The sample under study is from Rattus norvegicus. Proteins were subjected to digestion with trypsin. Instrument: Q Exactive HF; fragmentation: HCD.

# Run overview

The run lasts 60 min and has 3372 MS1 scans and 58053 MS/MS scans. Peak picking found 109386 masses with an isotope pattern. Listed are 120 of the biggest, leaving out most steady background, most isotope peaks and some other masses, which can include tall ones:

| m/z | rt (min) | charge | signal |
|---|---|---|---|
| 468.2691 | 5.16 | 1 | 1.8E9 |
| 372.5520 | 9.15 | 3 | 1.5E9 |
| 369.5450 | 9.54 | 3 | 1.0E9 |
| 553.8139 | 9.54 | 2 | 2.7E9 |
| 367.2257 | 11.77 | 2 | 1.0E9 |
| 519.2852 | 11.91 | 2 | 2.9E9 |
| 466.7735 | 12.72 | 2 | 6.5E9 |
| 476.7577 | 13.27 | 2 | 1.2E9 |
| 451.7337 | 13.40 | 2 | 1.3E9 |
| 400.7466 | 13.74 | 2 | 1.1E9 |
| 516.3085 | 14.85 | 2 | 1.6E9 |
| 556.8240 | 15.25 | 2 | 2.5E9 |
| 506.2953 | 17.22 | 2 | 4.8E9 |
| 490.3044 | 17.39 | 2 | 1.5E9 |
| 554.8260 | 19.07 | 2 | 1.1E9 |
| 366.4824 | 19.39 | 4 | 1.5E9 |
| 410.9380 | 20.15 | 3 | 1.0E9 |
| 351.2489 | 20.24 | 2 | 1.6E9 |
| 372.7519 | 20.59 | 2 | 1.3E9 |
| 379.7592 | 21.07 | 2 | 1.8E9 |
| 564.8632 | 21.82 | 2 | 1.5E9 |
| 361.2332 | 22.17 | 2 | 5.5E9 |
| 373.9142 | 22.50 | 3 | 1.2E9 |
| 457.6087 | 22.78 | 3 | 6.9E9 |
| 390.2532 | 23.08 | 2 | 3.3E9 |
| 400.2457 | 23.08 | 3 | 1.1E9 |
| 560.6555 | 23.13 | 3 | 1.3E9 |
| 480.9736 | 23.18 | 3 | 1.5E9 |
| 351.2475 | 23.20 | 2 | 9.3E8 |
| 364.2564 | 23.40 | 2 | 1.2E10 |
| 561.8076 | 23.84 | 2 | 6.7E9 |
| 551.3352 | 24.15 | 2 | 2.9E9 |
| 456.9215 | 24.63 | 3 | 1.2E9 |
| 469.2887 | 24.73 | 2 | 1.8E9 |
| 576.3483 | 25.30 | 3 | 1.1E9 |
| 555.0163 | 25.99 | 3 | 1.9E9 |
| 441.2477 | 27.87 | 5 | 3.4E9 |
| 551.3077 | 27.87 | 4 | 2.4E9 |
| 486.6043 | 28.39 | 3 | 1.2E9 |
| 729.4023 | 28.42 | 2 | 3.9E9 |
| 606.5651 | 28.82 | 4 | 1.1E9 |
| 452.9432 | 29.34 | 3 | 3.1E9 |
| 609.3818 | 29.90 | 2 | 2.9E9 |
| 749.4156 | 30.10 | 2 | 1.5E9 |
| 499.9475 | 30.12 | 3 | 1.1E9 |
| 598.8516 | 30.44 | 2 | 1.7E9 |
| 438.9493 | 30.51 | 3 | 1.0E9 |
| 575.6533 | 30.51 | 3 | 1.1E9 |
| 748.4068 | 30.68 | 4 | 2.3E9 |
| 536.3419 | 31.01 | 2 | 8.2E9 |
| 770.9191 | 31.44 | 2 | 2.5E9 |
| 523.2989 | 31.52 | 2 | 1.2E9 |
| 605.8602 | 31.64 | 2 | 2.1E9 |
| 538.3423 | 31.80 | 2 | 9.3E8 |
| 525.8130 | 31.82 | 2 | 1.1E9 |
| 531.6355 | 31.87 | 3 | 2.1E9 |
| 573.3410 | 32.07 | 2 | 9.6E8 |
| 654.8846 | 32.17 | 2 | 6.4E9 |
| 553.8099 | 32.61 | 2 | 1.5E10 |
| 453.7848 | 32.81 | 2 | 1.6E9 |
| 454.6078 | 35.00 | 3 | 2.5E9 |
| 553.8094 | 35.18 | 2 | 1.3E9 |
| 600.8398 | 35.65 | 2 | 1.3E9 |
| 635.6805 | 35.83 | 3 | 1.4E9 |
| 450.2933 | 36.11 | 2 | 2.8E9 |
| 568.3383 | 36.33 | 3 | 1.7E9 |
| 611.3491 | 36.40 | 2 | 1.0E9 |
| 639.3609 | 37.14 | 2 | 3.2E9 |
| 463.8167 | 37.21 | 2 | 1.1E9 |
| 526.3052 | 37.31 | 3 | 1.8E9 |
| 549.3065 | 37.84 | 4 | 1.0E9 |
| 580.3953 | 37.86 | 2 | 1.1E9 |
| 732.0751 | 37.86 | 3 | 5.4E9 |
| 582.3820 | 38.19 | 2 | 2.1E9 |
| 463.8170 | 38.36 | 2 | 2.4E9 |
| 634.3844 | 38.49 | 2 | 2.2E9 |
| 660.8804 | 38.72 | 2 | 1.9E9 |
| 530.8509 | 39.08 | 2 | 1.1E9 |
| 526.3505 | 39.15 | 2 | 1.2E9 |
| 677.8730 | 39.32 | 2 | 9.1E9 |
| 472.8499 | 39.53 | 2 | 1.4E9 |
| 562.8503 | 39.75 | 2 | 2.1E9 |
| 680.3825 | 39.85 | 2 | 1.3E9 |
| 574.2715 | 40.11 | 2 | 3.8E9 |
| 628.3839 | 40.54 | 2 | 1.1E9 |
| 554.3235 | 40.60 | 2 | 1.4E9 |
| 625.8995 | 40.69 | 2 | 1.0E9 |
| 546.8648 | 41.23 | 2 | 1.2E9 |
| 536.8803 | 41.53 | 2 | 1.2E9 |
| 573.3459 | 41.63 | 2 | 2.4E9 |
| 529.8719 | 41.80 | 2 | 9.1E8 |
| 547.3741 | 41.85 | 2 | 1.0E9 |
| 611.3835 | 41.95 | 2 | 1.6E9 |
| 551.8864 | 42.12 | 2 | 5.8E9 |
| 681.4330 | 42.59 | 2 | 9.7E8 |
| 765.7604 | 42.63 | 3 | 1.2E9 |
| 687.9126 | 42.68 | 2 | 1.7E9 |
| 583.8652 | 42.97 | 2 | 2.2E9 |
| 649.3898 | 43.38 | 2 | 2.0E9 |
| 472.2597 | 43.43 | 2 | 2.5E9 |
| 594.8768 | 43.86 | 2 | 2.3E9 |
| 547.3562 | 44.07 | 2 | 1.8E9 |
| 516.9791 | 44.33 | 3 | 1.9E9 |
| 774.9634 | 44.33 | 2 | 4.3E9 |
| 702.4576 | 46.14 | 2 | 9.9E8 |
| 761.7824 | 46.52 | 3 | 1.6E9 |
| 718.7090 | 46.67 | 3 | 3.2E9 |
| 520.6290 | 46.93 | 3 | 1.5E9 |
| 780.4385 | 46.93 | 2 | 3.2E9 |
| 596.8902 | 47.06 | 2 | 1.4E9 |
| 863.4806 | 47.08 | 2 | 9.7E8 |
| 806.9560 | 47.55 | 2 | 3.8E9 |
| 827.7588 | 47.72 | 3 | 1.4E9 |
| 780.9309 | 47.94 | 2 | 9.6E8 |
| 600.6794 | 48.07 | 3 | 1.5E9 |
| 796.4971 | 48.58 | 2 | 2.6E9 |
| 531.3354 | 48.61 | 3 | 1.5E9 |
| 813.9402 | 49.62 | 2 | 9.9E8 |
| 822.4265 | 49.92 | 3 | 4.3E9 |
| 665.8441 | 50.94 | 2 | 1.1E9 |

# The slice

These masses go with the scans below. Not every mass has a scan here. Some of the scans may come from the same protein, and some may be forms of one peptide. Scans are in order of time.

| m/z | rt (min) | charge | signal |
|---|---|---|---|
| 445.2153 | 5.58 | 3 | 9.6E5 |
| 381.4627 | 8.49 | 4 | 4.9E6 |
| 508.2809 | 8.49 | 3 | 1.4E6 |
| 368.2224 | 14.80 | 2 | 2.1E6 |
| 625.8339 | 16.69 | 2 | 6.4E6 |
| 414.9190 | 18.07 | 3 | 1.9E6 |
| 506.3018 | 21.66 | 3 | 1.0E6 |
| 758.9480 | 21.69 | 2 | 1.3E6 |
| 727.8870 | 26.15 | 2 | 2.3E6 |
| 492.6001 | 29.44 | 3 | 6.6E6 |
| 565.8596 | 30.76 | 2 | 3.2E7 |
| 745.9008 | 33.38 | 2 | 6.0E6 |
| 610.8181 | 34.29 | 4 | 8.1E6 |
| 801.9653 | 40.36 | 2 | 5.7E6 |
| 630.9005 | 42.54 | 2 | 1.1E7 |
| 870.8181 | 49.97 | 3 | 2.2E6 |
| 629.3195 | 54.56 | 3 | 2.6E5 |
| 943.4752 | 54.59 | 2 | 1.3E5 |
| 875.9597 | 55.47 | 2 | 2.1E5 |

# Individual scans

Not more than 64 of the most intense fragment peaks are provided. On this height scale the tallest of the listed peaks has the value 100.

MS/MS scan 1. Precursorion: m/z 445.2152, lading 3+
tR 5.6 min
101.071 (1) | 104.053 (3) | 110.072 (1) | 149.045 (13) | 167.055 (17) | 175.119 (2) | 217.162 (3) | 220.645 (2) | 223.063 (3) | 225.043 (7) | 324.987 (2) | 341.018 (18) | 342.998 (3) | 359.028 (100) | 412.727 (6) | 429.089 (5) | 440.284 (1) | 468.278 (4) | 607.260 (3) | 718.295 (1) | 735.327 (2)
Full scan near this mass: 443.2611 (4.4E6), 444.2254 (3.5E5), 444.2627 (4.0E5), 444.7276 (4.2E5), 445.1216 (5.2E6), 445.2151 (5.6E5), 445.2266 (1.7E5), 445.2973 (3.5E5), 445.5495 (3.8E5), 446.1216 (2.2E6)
Potential peptides:
1. (tmt)-THMQGC(cam)QSR: 0.90
Protein: Zinc finger, DBF-type containing 2 (Zdbf2, D4A582)
Peak assignments:
y1	175.119
y5	607.260
y6	735.327
b2	468.278
y6-NH3	718.295
a2	440.284
immonium Q	101.071
immonium M	104.053
immonium H	110.072

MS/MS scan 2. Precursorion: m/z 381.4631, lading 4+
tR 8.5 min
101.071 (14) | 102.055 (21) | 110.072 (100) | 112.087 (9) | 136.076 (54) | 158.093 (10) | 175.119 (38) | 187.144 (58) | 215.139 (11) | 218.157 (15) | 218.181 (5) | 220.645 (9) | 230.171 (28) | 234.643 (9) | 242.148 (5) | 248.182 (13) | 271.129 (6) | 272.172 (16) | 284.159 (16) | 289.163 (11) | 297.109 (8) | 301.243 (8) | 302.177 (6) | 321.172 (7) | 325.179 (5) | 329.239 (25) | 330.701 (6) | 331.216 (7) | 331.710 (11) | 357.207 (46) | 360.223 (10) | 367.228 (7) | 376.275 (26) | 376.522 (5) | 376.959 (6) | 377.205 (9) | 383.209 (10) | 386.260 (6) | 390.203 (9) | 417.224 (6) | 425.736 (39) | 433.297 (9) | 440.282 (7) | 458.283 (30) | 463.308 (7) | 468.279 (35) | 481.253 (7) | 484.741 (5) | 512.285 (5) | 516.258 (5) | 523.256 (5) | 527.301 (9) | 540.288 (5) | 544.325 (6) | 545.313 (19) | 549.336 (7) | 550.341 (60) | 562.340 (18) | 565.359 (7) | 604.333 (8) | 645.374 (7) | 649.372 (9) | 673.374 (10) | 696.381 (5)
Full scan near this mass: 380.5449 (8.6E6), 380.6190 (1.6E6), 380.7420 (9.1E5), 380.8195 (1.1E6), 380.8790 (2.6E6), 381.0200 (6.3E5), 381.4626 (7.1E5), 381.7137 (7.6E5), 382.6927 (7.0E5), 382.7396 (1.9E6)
Potential peptides:
1. (tmt)-VESQHGVERPR: 0.99
Protein: Protein piccolo (Pclo, Q9JKS6)
Peak assignments:
y1	175.119
y2	272.172
y6++	357.207
y7++	425.736
y7+++	284.159
b1	329.239
b2	458.283
b3	545.313
b4	673.374
y1-NH3	158.093
y4-NH3	540.288
y6-NH3	696.381
y7-NH3++	417.224
y8-NH3++	481.253
b3-H2O	527.301
a1	301.243
a4	645.374
p-H2O++++	376.959
p-NH3++++	377.205
immonium Q	101.071
immonium E	102.055
immonium H	110.072
immonium R-NH3	112.087
cleaved tag	230.171

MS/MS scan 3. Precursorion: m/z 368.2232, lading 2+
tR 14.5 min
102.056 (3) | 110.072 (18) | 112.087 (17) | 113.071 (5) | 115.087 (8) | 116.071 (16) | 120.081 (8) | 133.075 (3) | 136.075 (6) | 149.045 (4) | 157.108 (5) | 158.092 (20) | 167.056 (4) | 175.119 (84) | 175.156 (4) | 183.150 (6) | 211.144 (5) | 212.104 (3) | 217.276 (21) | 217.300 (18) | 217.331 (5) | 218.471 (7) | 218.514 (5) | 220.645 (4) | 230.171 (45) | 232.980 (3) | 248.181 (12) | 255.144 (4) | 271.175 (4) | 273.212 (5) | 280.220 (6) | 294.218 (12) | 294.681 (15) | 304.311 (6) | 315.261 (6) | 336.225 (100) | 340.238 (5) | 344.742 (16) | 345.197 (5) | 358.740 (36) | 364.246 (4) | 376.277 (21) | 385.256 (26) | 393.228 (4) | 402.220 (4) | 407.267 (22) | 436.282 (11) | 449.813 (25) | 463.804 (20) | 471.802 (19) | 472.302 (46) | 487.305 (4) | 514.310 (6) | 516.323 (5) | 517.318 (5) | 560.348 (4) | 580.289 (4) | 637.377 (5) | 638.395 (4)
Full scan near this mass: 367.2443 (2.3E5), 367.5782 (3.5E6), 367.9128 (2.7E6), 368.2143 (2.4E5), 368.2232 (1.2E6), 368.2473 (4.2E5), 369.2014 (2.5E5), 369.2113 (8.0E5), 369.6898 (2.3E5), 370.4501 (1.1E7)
Potential peptides: none found

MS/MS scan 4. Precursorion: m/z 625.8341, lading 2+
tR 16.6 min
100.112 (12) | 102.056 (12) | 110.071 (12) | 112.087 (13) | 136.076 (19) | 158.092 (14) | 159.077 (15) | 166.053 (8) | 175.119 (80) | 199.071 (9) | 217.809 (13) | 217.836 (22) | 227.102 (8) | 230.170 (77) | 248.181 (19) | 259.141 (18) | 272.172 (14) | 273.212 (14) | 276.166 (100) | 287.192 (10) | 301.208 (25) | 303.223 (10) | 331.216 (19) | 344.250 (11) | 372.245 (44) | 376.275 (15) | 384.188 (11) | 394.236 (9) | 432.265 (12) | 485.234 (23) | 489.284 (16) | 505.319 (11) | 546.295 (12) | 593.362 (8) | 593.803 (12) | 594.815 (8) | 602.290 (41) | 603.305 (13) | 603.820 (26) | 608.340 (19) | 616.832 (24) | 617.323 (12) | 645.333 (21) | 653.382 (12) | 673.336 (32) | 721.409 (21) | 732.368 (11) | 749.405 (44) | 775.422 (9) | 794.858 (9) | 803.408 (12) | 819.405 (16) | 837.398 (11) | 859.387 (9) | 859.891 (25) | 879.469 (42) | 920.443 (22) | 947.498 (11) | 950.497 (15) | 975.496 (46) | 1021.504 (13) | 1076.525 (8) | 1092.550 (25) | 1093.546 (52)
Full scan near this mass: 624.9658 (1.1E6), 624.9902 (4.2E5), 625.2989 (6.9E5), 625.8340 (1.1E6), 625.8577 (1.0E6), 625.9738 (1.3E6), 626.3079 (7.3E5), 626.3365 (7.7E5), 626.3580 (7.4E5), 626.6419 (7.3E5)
Potential peptides:
1. (tmt)-TTGPYPETR: 0.99
Protein: Protein piccolo (Pclo, Q9JKS6)
Peak assignments:
y1	175.119
y2	276.166
y7	819.405
y8	920.443
b1	331.216
b2	432.265
b3	489.284
b5	749.405
b7	975.496
b8	1076.525
y1-NH3	158.092
y2-NH3	259.141
y4-NH3	485.234
a1	303.223
a5	721.409
a7	947.498
p-H2O++	616.832
p-NH3++	617.323
immonium E	102.056
immonium R-NH3	112.087
immonium Y	136.076
cleaved tag	230.170

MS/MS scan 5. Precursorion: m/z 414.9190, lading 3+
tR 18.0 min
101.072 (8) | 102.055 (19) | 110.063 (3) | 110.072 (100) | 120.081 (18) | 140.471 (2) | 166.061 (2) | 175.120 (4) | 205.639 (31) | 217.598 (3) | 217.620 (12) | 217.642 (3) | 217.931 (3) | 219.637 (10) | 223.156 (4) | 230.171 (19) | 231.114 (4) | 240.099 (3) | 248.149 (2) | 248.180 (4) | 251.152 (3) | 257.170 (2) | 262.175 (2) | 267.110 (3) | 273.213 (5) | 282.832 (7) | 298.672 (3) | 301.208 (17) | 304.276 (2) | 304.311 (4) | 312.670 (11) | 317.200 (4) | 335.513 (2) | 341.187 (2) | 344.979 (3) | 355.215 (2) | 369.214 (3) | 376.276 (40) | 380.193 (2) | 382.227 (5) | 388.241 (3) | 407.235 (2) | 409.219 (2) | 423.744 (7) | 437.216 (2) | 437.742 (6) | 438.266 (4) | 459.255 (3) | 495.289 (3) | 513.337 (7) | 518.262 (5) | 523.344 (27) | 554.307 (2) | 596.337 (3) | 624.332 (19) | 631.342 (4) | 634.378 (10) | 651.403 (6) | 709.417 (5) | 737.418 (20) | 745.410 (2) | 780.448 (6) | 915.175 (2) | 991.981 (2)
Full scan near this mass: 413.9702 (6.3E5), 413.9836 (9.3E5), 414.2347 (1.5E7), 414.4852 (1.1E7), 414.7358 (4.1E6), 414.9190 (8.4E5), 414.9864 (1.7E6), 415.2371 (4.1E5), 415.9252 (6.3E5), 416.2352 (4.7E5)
Potential peptides: not identified

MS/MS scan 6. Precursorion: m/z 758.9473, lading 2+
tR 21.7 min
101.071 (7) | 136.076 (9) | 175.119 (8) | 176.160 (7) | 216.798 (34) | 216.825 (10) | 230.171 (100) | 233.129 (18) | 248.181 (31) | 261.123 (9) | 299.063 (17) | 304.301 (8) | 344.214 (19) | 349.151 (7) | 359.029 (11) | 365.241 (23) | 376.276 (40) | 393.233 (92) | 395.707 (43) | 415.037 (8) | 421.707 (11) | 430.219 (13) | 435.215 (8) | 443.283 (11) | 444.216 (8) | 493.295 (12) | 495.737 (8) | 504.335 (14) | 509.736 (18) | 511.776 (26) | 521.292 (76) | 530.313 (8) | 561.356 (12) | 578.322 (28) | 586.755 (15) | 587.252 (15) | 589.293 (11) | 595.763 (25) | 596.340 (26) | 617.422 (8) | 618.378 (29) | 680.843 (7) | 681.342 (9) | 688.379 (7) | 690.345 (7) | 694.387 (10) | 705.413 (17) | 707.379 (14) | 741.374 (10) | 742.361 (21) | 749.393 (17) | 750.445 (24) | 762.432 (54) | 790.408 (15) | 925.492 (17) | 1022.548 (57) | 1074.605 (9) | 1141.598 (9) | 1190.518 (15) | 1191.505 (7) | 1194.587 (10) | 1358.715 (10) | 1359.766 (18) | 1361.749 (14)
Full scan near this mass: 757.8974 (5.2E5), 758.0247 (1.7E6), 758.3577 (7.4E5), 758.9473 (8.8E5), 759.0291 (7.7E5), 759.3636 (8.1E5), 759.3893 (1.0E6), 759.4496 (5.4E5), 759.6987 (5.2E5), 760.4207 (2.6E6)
Potential peptides:
1. (tmt)-NVSQNQLQK(tmt): 0.90
Protein: Mitochondrial poly(A) polymerase (Mtpap, D3ZPN5)
Peak assignments:
y1	376.276
y2	504.335
y3	617.422
y7	1074.605
b1	344.214
b2	443.283
b3	530.313
immonium Q	101.071
cleaved tag	230.171

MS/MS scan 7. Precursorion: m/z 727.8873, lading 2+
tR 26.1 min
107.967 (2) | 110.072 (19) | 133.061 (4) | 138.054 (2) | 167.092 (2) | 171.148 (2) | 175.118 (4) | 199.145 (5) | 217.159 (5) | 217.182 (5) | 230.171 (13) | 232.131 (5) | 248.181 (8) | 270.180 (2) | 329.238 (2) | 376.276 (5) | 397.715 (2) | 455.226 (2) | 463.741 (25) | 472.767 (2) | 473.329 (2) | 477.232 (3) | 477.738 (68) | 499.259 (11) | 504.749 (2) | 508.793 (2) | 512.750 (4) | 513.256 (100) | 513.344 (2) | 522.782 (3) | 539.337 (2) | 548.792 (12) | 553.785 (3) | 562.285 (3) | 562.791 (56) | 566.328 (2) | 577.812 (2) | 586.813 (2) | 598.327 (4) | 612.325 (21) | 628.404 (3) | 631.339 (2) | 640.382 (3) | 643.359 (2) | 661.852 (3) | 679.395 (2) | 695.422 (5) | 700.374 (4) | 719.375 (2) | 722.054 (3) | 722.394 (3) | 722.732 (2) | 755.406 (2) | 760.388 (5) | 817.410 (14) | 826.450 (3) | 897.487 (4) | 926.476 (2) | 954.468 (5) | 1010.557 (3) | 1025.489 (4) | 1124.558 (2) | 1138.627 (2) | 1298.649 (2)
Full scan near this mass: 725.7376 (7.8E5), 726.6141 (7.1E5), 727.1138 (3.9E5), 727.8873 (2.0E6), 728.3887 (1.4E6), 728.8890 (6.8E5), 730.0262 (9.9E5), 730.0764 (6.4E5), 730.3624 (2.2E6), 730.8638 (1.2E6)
Potential peptides:
1. (tmt)-LC(cam)QEGHAVVVN: 0.99
Protein: 2-hydroxyacyl-CoA lyase 2 (Ilvbl, A6K931)
Peak assignments:
y1	133.061
y2	232.131
b3	631.339
b4	760.388
b5	817.410
b6	954.468
b6++	477.738
b7++	513.256
b8++	562.791
b9++	612.325
b10++	661.852
b8-H2O++	553.785
a6	926.476
p-NH3++	719.375
internal VV-CO	171.148
internal VV	199.145
internal AVV	270.180
immonium H	110.072
cleaved tag	230.171

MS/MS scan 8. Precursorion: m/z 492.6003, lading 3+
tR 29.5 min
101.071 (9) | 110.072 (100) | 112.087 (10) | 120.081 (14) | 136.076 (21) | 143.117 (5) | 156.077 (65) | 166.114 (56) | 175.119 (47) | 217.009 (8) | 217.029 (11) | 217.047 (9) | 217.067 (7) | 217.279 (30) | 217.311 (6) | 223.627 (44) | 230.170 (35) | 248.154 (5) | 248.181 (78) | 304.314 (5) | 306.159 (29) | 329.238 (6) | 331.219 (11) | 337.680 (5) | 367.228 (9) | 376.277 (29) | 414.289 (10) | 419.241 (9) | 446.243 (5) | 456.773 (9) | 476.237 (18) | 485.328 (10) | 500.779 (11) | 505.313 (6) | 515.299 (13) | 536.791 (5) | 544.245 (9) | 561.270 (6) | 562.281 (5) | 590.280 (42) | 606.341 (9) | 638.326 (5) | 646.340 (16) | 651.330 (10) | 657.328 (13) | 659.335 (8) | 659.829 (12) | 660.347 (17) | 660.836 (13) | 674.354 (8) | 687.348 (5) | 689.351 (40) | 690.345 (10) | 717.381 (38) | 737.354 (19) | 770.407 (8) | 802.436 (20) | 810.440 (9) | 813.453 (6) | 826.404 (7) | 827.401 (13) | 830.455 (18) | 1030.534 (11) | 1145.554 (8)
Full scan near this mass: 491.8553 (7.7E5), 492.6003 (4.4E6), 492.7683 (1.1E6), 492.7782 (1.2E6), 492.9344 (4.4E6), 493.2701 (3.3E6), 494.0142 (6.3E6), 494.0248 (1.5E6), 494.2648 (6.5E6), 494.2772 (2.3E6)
Potential peptides:
1. (tmt)-MDNVLIDDRR: 0.99
Protein: Peptidyl-prolyl cis-trans isomerase (Ppil4, D4AEG3)
Peak assignments:
y1	175.119
y2	331.219
y2++	166.114
y3	446.243
y3++	223.627
y4	561.270
y5	674.354
y5++	337.680
y8++	500.779
b2	476.237
b3	590.280
b4	689.351
b5	802.436
b7	1030.534
b8	1145.554
b9++	651.330
y4-NH3	544.245
y5-NH3	657.328
y6-NH3	770.407
a3	562.281
immonium R-NH3	112.087
cleaved tag	230.170

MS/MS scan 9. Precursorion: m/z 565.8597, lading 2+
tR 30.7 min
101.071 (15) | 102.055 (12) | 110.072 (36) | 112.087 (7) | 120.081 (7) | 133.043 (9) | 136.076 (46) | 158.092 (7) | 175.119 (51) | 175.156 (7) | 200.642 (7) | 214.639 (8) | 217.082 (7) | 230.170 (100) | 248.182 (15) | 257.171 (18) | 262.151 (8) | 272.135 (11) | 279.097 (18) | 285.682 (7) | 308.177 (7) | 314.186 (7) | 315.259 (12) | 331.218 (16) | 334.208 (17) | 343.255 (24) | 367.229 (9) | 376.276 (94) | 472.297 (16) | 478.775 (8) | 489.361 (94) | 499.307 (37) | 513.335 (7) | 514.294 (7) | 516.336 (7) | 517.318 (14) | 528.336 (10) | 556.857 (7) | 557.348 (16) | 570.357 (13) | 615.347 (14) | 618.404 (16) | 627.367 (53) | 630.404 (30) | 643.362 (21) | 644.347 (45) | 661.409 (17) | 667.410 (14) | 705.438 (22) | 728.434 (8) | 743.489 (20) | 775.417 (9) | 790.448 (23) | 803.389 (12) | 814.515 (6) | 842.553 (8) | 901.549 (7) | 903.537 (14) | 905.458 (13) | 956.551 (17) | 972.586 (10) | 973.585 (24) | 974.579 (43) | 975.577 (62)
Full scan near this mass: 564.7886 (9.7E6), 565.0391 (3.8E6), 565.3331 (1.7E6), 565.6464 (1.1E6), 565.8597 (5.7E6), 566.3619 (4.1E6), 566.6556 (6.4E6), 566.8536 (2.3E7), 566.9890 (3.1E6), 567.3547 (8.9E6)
Potential peptides:
1. (tmt)-SSIIIVNR: 0.99
Protein: 2-hydroxyacyl-CoA lyase 2 (Ilvbl, A6K931)
Peak assignments:
y1	175.119
y7	814.515
b3	517.318
b4	630.404
b5	743.489
b6	842.553
y1-NH3	158.092
y2-NH3	272.135
b3-H2O	499.307
p-H2O++	556.857
p-NH3++	557.348
immonium R-NH3	112.087
cleaved tag	230.170

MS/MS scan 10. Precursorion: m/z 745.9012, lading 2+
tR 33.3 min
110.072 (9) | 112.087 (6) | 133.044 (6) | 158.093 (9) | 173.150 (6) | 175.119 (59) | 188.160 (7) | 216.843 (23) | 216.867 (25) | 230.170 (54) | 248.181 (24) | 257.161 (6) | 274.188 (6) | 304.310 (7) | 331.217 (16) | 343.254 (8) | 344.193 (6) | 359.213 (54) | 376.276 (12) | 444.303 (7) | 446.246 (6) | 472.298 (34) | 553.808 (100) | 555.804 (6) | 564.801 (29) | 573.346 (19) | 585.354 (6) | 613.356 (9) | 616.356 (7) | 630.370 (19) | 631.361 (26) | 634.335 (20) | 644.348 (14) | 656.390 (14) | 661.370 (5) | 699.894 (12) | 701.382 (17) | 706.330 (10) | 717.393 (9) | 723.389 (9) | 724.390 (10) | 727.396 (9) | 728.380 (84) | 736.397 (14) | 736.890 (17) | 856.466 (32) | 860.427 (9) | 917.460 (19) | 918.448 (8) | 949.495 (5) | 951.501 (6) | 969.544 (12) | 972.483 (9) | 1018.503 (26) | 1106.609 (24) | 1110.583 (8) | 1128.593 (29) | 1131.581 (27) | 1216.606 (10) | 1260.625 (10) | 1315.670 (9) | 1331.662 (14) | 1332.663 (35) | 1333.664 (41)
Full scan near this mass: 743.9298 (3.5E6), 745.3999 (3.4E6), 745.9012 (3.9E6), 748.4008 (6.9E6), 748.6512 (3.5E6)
Potential peptides:
1. (tmt)-ELTGPELC(cam)SVR as its M+1 isotope: 0.99
Protein: Zinc finger, DBF-type containing 2 (Zdbf2, D4A582)
Peak assignments:
y1	175.119
y2	274.188
y5	634.335
y7	860.427
y8	917.460
y9	1018.503
y10	1131.581
b1	359.213
b2	472.298
b3	573.346
b4	630.370
b6	856.466
b7	969.544
b9	1216.606
b10	1315.670
y1-NH3	158.093
y2-NH3	257.161
y3-NH3	344.193
a1	331.217
a2	444.303
p-H2O++	736.397
p-NH3++	736.890
immonium R-NH3	112.087
immonium C(cam)	133.044
cleaved tag	230.170

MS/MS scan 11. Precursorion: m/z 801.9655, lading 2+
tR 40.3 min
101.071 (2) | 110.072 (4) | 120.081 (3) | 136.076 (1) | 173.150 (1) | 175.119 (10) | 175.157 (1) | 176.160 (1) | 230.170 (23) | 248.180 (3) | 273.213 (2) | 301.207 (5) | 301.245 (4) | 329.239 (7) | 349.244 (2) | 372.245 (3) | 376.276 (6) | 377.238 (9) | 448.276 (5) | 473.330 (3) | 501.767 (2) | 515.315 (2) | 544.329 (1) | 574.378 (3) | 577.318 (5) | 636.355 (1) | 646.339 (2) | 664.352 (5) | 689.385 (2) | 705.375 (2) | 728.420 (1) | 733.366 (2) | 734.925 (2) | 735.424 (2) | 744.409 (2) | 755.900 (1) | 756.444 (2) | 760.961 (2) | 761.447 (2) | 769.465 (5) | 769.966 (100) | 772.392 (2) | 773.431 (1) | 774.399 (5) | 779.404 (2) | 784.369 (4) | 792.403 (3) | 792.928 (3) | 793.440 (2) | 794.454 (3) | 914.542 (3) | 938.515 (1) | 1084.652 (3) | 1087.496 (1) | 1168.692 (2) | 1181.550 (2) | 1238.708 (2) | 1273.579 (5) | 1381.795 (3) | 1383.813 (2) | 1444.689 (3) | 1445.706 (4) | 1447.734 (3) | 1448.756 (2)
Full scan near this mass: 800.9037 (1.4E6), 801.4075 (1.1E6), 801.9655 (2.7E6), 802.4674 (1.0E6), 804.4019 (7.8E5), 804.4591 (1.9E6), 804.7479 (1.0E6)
Potential peptides:
1. (tmt)-AAM(ox)GLGAQGLILSR: 0.90
Protein: 2-hydroxyacyl-CoA lyase 2 (Ilvbl, A6K931)
Peak assignments:
y1	175.119
y9	914.542
y11	1084.652
b1	301.207
b2	372.245
b5	689.385
y7-NH3	769.465
a1	273.213
p-CH4SO++	769.966
immonium Q	101.071
cleaved tag	230.170

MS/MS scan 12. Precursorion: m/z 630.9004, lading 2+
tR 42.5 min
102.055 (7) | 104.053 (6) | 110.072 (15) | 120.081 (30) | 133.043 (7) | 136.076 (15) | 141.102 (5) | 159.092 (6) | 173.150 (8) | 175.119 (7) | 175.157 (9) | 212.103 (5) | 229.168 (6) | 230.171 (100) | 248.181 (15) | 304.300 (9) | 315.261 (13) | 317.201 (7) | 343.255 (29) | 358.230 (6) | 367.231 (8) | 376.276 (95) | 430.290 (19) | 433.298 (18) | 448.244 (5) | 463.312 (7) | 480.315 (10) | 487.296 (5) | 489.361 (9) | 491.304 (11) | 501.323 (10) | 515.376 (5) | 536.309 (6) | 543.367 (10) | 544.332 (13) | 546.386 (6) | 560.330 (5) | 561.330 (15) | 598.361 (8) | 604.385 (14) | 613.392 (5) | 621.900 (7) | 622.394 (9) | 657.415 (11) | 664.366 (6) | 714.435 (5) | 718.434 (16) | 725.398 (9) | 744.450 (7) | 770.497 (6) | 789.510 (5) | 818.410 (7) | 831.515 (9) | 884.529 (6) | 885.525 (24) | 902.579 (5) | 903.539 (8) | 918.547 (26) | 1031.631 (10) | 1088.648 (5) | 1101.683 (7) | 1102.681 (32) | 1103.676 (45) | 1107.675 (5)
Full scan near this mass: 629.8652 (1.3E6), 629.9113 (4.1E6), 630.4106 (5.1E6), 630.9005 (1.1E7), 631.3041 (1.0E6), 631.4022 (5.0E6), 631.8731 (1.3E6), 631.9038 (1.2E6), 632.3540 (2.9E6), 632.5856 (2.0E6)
Potential peptides:
1. (tmt)-LSINLDK(tmt): 0.99
Protein: Zinc finger, DBF-type containing 2 (Zdbf2, D4A582)
Peak assignments:
y1	376.276
y2	491.304
y3	604.385
y4	718.434
y5	831.515
y6	918.547
b1	343.255
b2	430.290
b3	543.367
b4	657.415
b5	770.497
b6	885.525
a1	315.261
a3	515.376
p-H2O++	621.900
cleaved tag	230.171

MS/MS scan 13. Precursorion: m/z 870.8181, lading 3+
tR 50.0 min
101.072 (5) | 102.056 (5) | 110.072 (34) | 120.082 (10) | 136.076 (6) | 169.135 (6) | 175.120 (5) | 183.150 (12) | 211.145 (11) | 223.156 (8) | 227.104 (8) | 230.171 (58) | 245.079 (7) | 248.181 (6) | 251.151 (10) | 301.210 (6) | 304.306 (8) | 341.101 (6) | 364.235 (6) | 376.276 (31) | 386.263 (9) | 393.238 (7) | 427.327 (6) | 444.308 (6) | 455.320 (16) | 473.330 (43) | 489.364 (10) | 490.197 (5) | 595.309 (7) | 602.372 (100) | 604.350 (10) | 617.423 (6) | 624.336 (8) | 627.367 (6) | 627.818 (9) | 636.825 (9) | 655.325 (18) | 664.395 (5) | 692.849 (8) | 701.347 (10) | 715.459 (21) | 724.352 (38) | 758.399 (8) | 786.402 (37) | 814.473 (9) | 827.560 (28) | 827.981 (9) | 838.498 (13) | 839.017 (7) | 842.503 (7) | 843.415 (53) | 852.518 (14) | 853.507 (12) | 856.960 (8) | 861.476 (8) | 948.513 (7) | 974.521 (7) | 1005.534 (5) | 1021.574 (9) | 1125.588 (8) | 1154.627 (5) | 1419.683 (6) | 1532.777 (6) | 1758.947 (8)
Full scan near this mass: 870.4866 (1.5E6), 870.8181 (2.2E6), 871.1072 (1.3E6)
Potential peptides:
1. (tmt)-TIC(cam)PLC(cam)NTTELLLHIPEK(tmt): 0.85
2. (tmt)-TIC(cam)PLC(cam)NTTELLLHIEPK(tmt): 0.05
The peaks leave doubt about the order of one residue pair.
Protein: Protein piccolo (Pclo, Q9JKS6)
Peak assignments under the best match:
y1	376.276
y3	602.372
y4	715.459
y5	852.518
b2	444.308
b5	814.473
b10	1419.683
b11	1532.777
b13	1758.947
b14++	948.513
internal LLH	364.235
immonium E	102.056
immonium H	110.072
cleaved tag	230.171

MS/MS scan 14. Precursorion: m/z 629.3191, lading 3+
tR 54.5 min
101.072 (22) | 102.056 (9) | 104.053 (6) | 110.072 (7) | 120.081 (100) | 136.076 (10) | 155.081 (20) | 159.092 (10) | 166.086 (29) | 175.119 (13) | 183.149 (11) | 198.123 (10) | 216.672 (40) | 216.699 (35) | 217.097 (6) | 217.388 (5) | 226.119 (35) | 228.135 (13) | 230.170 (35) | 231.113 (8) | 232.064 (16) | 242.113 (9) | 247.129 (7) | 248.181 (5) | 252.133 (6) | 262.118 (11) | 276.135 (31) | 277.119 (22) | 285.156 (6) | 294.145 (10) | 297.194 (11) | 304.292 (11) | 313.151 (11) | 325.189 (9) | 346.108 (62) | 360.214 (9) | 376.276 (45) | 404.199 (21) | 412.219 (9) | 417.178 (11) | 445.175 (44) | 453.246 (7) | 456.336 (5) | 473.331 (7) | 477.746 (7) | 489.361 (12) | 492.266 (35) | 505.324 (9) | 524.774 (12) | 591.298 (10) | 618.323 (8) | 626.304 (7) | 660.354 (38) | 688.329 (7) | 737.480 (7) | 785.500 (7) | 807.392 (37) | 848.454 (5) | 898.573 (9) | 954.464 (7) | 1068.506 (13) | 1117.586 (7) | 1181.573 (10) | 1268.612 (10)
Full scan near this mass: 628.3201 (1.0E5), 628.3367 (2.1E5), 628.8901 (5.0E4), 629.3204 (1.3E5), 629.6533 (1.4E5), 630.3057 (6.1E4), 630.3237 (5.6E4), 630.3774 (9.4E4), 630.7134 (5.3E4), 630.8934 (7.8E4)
Potential peptides:
1. (tmt)-FDPAM(ox)FNISPGAVQF: 0.99
Protein: NudC domain containing 3 (Nudcd3, A0A8I6A4I4)
Peak assignments:
y1	166.086
y2	294.145
y6	618.323
b2	492.266
b4	660.354
b5	807.392
b6	954.464
b7	1068.506
b8	1181.573
b9	1268.612
y2-H2O	276.135
y2-NH3	277.119
y7-NH3	688.329
b8-CH4SO	1117.586
internal PGA	226.119
internal GAV	228.135
internal SPG	242.113
internal SPGA	313.151
internal PGAV	325.189
internal NISP	412.219
internal PGAVQ	453.246
immonium Q	101.072
immonium M	104.053
immonium F	120.081
cleaved tag	230.170

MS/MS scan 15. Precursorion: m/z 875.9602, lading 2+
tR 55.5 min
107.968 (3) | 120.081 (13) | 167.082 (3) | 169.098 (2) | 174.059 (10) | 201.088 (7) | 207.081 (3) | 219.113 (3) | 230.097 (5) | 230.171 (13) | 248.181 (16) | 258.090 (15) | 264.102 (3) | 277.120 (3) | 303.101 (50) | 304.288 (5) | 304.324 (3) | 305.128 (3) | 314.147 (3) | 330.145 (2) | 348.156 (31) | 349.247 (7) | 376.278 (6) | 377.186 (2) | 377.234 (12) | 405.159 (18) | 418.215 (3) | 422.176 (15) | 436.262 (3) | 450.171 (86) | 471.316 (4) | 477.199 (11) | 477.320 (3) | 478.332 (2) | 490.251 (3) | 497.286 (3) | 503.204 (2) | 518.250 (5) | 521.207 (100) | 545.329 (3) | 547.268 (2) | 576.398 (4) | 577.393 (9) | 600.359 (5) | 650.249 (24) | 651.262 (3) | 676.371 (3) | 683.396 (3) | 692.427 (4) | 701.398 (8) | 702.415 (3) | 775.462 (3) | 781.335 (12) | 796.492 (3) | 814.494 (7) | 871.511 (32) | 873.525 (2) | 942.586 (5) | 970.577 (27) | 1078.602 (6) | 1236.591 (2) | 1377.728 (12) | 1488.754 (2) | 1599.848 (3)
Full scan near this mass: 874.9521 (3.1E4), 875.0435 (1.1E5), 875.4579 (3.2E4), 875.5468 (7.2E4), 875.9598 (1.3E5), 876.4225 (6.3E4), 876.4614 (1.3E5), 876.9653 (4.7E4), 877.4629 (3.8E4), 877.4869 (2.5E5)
Potential peptides:
1. (tmt)-AAVETLGVPC(cam)FLGGM: 0.99
Protein: 2-hydroxyacyl-CoA lyase 2 (Ilvbl, A6K931)
Peak assignments:
y2	207.081
y3	264.102
y4	377.186
y7	781.335
b3	471.316
b4	600.359
b5	701.398
b6	814.494
b7	871.511
b8	970.577
b5-H2O	683.396
b6-H2O	796.492
a8	942.586
immonium F	120.081
cleaved tag	230.171

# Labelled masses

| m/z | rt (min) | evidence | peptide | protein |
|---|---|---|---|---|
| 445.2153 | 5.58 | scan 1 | (tmt)-THMQGC(cam)QSR | Zdbf2 |
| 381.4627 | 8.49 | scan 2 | (tmt)-VESQHGVERPR | Pclo |
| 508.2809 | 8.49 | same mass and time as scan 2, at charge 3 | (tmt)-VESQHGVERPR | Pclo |
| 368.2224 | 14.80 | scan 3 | unlabelled | - |
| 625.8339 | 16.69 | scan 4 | (tmt)-TTGPYPETR | Pclo |
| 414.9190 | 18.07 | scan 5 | unlabelled | - |
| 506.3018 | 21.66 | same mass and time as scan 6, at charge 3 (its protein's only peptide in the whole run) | (tmt)-NVSQNQLQK(tmt) | Mtpap (rests on one peptide) |
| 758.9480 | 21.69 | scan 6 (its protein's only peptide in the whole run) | (tmt)-NVSQNQLQK(tmt) | Mtpap (rests on one peptide) |
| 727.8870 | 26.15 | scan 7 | (tmt)-LC(cam)QEGHAVVVN | Ilvbl |
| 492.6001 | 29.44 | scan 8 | (tmt)-MDNVLIDDRR | Ppil4 |
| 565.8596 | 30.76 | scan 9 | (tmt)-SSIIIVNR | Ilvbl |
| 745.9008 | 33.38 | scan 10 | (tmt)-ELTGPELC(cam)SVR as its M+1 isotope | Zdbf2 |
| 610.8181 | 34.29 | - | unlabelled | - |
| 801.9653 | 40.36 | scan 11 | (tmt)-AAM(ox)GLGAQGLILSR | Ilvbl |
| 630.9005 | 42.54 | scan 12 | (tmt)-LSINLDK(tmt) | Zdbf2 |
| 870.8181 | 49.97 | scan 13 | (tmt)-TIC(cam)PLC(cam)NTTELLLHIPEK(tmt) | Pclo |
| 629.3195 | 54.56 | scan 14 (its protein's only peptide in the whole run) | (tmt)-FDPAM(ox)FNISPGAVQF | Nudcd3 (rests on one peptide) |
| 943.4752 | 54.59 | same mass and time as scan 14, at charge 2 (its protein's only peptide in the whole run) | (tmt)-FDPAM(ox)FNISPGAVQF | Nudcd3 (rests on one peptide) |
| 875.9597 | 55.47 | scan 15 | (tmt)-AAVETLGVPC(cam)FLGGM | Ilvbl |

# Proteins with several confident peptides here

- Scans 1, 10 and 12: 3 peptides of Zinc finger, DBF-type containing 2 (Zdbf2, D4A582). These scans cover residues 255-261, 283-293 and 1868-1876 of its 2376 residues.
- Scans 2, 4 and 13: 3 peptides of Protein piccolo (Pclo, Q9JKS6). These scans cover residues 521-538, 2987-2995 and 3793-3803 of its 5085 residues.
- Scans 7, 9, 11 and 15: 4 peptides of 2-hydroxyacyl-CoA lyase 2 (Ilvbl, A6K931). These scans cover residues 346-360, 408-415, 618-631 and 647-657 of its 672 residues.